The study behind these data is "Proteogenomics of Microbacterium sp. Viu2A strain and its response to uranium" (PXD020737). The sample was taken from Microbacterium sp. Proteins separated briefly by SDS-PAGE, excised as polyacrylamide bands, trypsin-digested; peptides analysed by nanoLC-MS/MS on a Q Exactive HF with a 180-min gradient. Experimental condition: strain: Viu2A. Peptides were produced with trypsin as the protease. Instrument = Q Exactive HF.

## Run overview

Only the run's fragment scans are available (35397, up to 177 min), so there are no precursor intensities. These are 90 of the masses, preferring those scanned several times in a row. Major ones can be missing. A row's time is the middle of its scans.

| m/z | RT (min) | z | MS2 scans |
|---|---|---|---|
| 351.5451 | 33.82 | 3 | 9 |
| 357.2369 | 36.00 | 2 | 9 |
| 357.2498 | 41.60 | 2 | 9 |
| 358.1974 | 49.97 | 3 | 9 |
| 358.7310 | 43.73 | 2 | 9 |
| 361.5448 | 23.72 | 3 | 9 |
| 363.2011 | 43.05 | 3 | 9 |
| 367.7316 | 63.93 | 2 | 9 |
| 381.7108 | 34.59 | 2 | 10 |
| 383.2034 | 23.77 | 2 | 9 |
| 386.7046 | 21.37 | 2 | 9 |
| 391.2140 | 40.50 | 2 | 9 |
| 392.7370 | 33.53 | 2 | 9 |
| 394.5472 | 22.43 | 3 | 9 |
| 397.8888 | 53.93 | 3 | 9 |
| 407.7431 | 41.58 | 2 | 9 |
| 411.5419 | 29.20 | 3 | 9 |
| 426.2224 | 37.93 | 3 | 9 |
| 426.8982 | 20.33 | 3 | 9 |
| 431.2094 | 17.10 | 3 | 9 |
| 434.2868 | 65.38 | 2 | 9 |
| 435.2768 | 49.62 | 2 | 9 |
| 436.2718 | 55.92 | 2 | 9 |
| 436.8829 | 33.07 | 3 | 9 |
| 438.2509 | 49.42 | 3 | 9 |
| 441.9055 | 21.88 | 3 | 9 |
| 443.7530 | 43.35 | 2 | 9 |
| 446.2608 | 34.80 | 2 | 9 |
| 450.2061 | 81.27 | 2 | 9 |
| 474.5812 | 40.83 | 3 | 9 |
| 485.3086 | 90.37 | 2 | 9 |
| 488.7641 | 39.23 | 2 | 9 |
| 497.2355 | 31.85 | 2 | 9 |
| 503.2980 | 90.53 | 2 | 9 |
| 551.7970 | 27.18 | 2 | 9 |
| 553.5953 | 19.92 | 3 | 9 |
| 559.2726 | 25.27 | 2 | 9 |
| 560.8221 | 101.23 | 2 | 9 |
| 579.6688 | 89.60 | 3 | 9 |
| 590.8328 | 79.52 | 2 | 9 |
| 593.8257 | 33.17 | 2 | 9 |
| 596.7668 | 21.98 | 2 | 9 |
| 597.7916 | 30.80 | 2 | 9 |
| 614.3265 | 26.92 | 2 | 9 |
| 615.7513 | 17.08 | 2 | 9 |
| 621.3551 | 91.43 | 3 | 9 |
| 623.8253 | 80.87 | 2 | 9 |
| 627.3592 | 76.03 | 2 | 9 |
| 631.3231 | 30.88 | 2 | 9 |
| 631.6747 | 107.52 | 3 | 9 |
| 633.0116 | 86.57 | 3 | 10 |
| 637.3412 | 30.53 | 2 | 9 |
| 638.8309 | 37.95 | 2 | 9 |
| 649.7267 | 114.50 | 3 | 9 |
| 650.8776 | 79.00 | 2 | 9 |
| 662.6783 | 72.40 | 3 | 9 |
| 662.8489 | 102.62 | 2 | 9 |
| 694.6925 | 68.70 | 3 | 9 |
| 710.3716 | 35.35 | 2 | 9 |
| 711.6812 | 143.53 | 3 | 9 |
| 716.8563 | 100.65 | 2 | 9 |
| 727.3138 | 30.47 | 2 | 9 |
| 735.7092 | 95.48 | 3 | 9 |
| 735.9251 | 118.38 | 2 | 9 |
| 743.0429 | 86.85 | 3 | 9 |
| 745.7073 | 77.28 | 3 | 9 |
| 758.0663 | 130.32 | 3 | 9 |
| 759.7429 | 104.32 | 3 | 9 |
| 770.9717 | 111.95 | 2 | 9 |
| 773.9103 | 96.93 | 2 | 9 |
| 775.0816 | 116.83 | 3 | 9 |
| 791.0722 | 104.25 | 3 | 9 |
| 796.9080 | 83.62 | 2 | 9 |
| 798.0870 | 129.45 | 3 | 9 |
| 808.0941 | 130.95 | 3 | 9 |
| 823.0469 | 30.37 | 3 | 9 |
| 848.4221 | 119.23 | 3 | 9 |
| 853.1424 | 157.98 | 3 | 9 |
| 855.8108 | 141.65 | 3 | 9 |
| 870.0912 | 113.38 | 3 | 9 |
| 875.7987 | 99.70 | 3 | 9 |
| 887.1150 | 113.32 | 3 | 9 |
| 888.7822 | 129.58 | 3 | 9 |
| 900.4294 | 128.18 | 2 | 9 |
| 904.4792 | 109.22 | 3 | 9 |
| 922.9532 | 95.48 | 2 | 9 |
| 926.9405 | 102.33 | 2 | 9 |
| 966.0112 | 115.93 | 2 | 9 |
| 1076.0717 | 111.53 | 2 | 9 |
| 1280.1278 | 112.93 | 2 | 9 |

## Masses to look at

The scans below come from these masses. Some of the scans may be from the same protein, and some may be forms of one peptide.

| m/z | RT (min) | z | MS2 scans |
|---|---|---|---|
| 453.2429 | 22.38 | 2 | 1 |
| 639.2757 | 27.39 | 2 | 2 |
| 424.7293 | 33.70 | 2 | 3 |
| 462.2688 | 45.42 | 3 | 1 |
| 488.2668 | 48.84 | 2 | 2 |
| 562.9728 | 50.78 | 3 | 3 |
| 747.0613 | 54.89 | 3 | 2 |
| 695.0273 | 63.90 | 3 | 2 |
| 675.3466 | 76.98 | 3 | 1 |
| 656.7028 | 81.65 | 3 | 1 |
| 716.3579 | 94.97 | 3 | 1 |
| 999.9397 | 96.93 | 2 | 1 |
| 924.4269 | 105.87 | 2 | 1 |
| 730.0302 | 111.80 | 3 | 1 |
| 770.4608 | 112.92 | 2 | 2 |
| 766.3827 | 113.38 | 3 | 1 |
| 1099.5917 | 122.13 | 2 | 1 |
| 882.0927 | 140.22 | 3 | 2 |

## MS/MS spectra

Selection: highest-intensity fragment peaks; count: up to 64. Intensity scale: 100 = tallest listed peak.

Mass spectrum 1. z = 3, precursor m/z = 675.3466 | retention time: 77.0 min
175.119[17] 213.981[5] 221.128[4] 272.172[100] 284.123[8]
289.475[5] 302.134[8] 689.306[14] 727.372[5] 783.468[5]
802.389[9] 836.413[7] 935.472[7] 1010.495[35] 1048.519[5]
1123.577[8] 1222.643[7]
Fragment annotation:
272.172  y2
1010.495  b10
175.119  y1
689.306  y6
802.389  y7
284.123  int(PGE)
1123.577  b11
1222.643  b12
727.372  b7
Proposed peptide: SSLRPGEPADIVLC[Carbamidomethyl]AADPR
Confidence: 0.90
From: Amidohydrolase family protein (F6W70_07970, A0AAD3X5D4, Microbacterium maritypicum)

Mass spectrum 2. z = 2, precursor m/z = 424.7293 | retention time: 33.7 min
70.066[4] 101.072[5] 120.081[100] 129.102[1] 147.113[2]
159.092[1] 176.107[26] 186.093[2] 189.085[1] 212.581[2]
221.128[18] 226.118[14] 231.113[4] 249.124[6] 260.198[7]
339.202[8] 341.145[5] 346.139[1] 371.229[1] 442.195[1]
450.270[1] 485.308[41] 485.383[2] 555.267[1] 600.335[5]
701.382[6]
Fragment annotation:
120.081  immonium F
485.308  y4
221.128  a2
226.118  int(PQ)
339.202  int(PQI)
260.198  y2
701.382  y6
249.124  b2
600.335  y5
341.145  int(DPQ)
101.072  immonium Q
231.113  b2-H2O
70.066  immonium P
147.113  y1
442.195  int(TDPQ)
346.139  b3-H2O
371.229  y3-NH3
129.102  y1-H2O
Proposed peptide: FTDPQIK
Confidence: 0.99
From: Extracellular solute-binding protein (PWF71_13310, A0AAJ5V9D1, Microbacterium maritypicum)

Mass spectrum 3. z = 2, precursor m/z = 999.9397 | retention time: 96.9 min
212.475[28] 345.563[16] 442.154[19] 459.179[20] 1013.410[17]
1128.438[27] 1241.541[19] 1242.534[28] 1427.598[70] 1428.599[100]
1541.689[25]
Fragment annotation:
1428.599  y11 13C
1427.598  y11
1128.438  y9
459.179  b5
442.154  b5-NH3
1013.410  y8
Proposed peptide: SEGNAIWLDAEMC[Carbamidomethyl]SPYR
Confidence: 0.90
From: a variant or close relative of Tyrosine--tRNA ligase (tyrS, A0AAD3ZYT3, Microbacterium maritypicum)

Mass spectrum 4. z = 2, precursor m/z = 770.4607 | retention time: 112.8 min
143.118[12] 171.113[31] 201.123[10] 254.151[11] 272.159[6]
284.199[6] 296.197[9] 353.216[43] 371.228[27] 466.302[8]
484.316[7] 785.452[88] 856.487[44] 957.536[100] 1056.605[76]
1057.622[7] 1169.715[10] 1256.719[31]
Fragment annotation:
957.536  y9
785.452  y7
1056.605  y10
856.487  y8
353.216  b4-H2O
1256.719  y12
171.113  b2
371.228  b4
143.118  a2
254.151  int(VTA-H2O)
201.123  int(IS)
466.302  b5-H2O
484.316  b5
272.159  int(VTA)
284.199  b3
Proposed peptide: AVISLVTAPLESLAR
Confidence: 0.99
From: N-acetylglucosamine-6-phosphate deacetylase (nagA, A0AAD3ZYK9, Microbacterium maritypicum)

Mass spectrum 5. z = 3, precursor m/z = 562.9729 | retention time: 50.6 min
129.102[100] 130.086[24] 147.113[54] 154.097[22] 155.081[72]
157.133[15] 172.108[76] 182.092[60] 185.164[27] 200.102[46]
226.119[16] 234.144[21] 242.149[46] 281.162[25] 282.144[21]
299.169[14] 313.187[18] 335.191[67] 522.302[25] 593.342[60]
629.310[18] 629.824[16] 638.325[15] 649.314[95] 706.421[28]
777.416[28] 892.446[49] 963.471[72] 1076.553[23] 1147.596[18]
Fragment annotation:
129.102  y1-H2O
649.314  y7
172.108  a2
963.471  y10
335.191  y3
182.092  b2-H2O
593.342  b6-H2O
147.113  y1
200.102  b2
242.149  int(IQ)
777.416  y8
706.421  b7-H2O
522.302  b5-H2O
281.162  b3-H2O
130.086  y1-NH3
1076.553  y11
234.144  y2
282.144  b3-NH3
1147.596  y12
313.187  int(IQA)
638.325  y13++
299.169  b3
Proposed peptide: QAVIQALADKGAADTSK
Confidence: 0.99
From: Glycosyl transferase (F6W70_07770, A0AAD4A058, Microbacterium maritypicum)

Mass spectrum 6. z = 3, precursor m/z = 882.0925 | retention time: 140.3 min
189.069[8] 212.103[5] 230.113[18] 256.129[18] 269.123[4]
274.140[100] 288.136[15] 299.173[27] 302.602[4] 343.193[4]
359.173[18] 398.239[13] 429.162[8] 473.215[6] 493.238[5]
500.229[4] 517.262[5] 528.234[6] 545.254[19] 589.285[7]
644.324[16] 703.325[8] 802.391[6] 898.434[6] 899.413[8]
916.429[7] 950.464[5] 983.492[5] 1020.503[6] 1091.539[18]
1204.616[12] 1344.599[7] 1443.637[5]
Fragment annotation:
274.140  y3
545.254  b5
256.129  y3-H2O
359.173  b4
230.113  int(TQ)
644.324  b6
288.136  b3
189.069  b2
899.413  b9-NH3
429.162  int(PTDD)
1344.599  b13
916.429  b9
898.434  b9-H2O
473.215  int(QTGW)
528.234  int(PTDDV)
1443.637  b14
517.262  a5
212.103  int(TQ-H2O)
Proposed peptide: GMVAWVNGTPTDDVLTQIQTGWPAS
Confidence: 0.90
From: Extracellular solute-binding protein (PWF71_13310, A0AAJ5V9D1, Microbacterium maritypicum)
Probable co-eluting peptide: NALVVATEDGSVGNLIAAFVNPTDEK [z=3] - b3 299.173, b4 398.239, y5 589.285, y6 703.325, y7 802.391, y9 1020.503, y10 1091.539, y11 1204.616

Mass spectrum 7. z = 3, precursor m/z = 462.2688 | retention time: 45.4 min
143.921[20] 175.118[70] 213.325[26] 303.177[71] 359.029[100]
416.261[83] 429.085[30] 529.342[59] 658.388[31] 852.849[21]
Fragment annotation:
416.261  y3
303.177  y2
175.118  y1
529.342  y4
658.388  y5
Proposed peptide: KLNAQTAELLQR
Confidence: 0.90
From: Sugar ABC transporter ATP-binding protein (NMQ05_16050, A0ACD4B5C2, Microbacterium maritypicum)

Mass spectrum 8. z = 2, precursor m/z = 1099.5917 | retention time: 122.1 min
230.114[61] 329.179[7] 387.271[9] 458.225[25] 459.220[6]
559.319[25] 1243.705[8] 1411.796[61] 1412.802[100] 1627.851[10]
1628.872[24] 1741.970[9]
Fragment annotation:
1412.802  y13 13C
230.114  b2
1411.796  y13
559.319  y5
458.225  b4
1627.851  y15
387.271  y3
1243.705  y11
329.179  b3
Proposed peptide: TQVEISEPAPFVLIDGDVLR
Confidence: 0.65
Competing matches: TQVELSEPAPFVLIDGDVLR 0.20
Leucine and isoleucine cannot be told apart here.
From: Glycosyl transferase (F6W70_07770, A0AAD4A058, Microbacterium maritypicum)

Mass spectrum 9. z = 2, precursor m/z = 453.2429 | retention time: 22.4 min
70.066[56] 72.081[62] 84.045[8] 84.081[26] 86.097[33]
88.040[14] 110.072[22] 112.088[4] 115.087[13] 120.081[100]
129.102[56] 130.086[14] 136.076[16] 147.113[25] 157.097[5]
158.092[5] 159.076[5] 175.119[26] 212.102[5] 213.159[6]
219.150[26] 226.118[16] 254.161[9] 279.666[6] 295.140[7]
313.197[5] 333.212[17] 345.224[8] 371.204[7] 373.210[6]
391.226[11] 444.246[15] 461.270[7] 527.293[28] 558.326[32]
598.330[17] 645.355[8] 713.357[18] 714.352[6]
Fragment annotation: none made
Proposed peptide: no confident match

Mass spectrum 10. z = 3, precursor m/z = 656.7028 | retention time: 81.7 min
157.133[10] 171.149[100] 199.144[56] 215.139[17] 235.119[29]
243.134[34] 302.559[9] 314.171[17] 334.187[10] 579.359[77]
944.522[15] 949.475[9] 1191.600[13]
Fragment annotation:
171.149  a2
579.359  y5
199.144  b2
243.134  int(LE)
235.119  int(PH)
215.139  int(LE-CO)
314.171  int(LEA)
944.522  y8
334.187  int(PHV)
Proposed peptide: VVLEAIADNVHLDPHVVK
Confidence: 0.60
Competing matches: another sequence or form 0.40
From: N-acetylglucosamine-6-phosphate deacetylase (nagA, A0AAD3ZYK9, Microbacterium maritypicum), if the peptide is right

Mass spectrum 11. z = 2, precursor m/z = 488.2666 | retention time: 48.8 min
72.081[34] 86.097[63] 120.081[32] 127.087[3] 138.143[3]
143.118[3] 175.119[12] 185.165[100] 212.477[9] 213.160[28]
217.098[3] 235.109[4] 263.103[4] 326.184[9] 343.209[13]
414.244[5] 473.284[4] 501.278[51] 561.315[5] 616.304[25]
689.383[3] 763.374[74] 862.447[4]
Fragment annotation:
185.165  a2
763.374  y7
86.097  immonium L/I
501.278  y5
72.081  immonium V
120.081  immonium F
213.160  b2
616.304  y6
343.209  y3
175.119  y1
326.184  y3-NH3
414.244  y4
263.103  int(FD)
862.447  y8
235.109  int(FD-CO)
Proposed peptide: LVFDSAPAR
Confidence: 0.99
From: N-acetylglucosamine-6-phosphate deacetylase (nagA, A0AAD3ZYK9, Microbacterium maritypicum)

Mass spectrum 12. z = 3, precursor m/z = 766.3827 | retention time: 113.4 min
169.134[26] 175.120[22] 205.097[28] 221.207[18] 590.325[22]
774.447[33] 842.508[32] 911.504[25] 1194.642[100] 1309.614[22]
Fragment annotation:
1194.642  y11
774.447  y8
205.097  b2
911.504  y9
175.120  y1
590.325  y6
Proposed peptide: FGSDAPVAELDPWHAISAAVSR via the M+1 peak
Confidence: 0.90
From: Amidohydrolase family protein (F6W70_07970, A0AAD3X5D4, Microbacterium maritypicum)

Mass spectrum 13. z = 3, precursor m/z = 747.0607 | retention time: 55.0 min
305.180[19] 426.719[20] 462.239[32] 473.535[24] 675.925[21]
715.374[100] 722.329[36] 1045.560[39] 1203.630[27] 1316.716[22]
Fragment annotation:
715.374  b7
1045.560  y10
722.329  y7
462.239  b9++
1203.630  y12
1316.716  y13
426.719  b8++
305.180  y3
Proposed peptide: RSEGVSVHAIGTPLITNSDGTK
Confidence: 0.90
From: Tyrosine--tRNA ligase (tyrS, A0AAD3ZYT3, Microbacterium maritypicum)

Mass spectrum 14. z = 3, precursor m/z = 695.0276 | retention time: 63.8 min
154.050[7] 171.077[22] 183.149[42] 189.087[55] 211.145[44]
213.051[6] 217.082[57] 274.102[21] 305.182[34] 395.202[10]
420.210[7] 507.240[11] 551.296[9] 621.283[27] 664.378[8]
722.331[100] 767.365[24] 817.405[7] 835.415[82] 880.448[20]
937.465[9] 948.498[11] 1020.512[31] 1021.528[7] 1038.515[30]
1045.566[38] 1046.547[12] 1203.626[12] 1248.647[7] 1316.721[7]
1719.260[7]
Compared with scan 13, the neutral mass is about 156.10 Da lighter. Recurring here: that scan's y3, y7, y10, y12 and y13.
Fragment annotation:
722.331  y7
835.415  y8
217.082  b2
189.087  a2
211.145  int(PL)
183.149  int(PL-CO)
1045.566  y10
305.182  y3
1020.512  b11-H2O
1038.515  b11
621.283  y6
767.365  b8
274.102  b3
880.448  b9
1203.626  y12
507.240  y5
948.498  y9
395.202  int(SVHA)
937.465  b10
1316.721  y13
1248.647  b13
420.210  y4
817.405  y8-H2O
Proposed peptide: SEGVSVHAIGTPLITNSDGTK
Confidence: 0.99
From: Tyrosine--tRNA ligase (tyrS, A0AAD3ZYT3, Microbacterium maritypicum)

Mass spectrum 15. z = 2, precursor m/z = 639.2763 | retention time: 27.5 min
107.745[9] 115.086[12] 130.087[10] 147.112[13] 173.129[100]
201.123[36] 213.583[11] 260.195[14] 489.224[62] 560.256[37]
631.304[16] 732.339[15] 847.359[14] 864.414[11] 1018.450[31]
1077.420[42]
Fragment annotation:
173.129  a2
489.224  y4
1077.420  y10
560.256  y5
201.123  b2
631.304  y6
732.339  y7
847.359  y8
Proposed peptide: SLDDDTAAPC[Carbamidomethyl]GR
Confidence: 0.99
From: ATP-dependent DNA helicase RecQ (PWF71_05060, A0AAJ5VD18, Microbacterium maritypicum)

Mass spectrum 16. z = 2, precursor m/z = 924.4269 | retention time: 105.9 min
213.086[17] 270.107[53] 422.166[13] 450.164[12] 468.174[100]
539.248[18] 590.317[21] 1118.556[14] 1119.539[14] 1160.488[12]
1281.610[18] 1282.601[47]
Fragment annotation:
468.174  b5
270.107  int(GPD)
590.317  y5
1281.610  y10
213.086  int(PD)
1118.556  y9
450.164  b5-H2O
Proposed peptide: [Gln->pyro-Glu]-QSGPDVYDQWVTNEVK
Confidence: 0.90
From: Extracellular solute-binding protein (PWF71_13310, A0AAJ5V9D1, Microbacterium maritypicum)

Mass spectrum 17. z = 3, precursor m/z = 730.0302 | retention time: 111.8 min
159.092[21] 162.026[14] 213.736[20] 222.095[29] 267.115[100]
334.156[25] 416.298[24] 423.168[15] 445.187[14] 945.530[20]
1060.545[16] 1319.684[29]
Fragment annotation:
267.115  a2
1319.684  y12
334.156  int(FW)
416.298  y3
159.092  immonium W
945.530  y8
1060.545  y9
423.168  b3
Proposed peptide: MYQFWLSTADSDVIDRLK
Confidence: 0.90
From: Tyrosine--tRNA ligase (tyrS, A0AAD3ZYT3, Microbacterium maritypicum)

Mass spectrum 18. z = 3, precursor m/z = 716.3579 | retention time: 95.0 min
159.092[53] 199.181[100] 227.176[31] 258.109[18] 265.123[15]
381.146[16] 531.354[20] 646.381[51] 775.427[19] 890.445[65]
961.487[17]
Fragment annotation:
199.181  a2
890.445  y8
159.092  immonium W
646.381  y6
227.176  b2
531.354  y5
775.427  y7
258.109  int(QE)
961.487  y9
Proposed peptide: LLQESWKDWADEN[Deamidated]GITIK
Confidence: 0.90
From: Extracellular solute-binding protein (PWF71_13310, A0AAJ5V9D1, Microbacterium maritypicum)

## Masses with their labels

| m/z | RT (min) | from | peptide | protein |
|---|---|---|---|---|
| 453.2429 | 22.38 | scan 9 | not assigned | - |
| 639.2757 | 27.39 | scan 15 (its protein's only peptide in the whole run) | SLDDDTAAPC[Carbamidomethyl]GR | ATP-dependent DNA helicase RecQ (A0AAJ5VD18) (rests on one peptide) |
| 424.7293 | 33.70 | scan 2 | FTDPQIK | Extracellular solute-binding protein (A0AAJ5V9D1) |
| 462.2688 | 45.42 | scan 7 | KLNAQTAELLQR | Sugar ABC transporter ATP-binding protein (A0ACD4B5C2) |
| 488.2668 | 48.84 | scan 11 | LVFDSAPAR | nagA |
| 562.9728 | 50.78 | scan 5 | QAVIQALADKGAADTSK | Glycosyl transferase (A0AAD4A058) |
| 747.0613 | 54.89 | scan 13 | RSEGVSVHAIGTPLITNSDGTK | tyrS |
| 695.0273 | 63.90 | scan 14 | SEGVSVHAIGTPLITNSDGTK | tyrS |
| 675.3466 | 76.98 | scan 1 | SSLRPGEPADIVLC[Carbamidomethyl]AADPR | Amidohydrolase family protein (A0AAD3X5D4) |
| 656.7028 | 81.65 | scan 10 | VVLEAIADNVHLDPHVVK (uncertain) | nagA, if the peptide is right |
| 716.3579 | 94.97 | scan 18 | LLQESWKDWADEN[Deamidated]GITIK | Extracellular solute-binding protein (A0AAJ5V9D1) |
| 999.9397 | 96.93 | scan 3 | SEGNAIWLDAEMC[Carbamidomethyl]SPYR | a variant or close relative of tyrS |
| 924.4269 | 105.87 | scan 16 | [Gln->pyro-Glu]-QSGPDVYDQWVTNEVK | Extracellular solute-binding protein (A0AAJ5V9D1) |
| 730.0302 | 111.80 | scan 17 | MYQFWLSTADSDVIDRLK | tyrS |
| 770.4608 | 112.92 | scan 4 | AVISLVTAPLESLAR | nagA |
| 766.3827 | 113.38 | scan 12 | FGSDAPVAELDPWHAISAAVSR via the M+1 peak | Amidohydrolase family protein (A0AAD3X5D4) |
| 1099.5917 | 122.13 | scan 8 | TQVEISEPAPFVLIDGDVLR (I or L uncertain) | Glycosyl transferase (A0AAD4A058) |
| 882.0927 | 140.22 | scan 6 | GMVAWVNGTPTDDVLTQIQTGWPAS | Extracellular solute-binding protein (A0AAJ5V9D1) |

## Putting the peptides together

- Scans 1 and 12: 2 peptides of Amidohydrolase family protein (F6W70_07970, A0AAD3X5D4, Microbacterium maritypicum). These scans cover residues 408-429 and 455-473 of its 498 residues.
- Scans 2, 6, 16 and 18: 4 peptides of Extracellular solute-binding protein (PWF71_13310, A0AAJ5V9D1, Microbacterium maritypicum). These scans cover residues 58-75, 220-242 and 414-438 of its 438 residues.
- Scans 3, 13, 14 and 17: 4 peptides of Tyrosine--tRNA ligase (tyrS, A0AAD3ZYT3, Microbacterium maritypicum) or of its close relatives.
- Scans 4 and 11: 2 peptides of N-acetylglucosamine-6-phosphate deacetylase (nagA, A0AAD3ZYK9, Microbacterium maritypicum). These scans cover residues 104-118 and 269-277 of its 390 residues. Scan 10 may belong here too.
- Scans 5 and 8: 2 peptides of Glycosyl transferase (F6W70_07770, A0AAD4A058, Microbacterium maritypicum). These scans cover residues 35-54 and 544-560 of its 661 residues.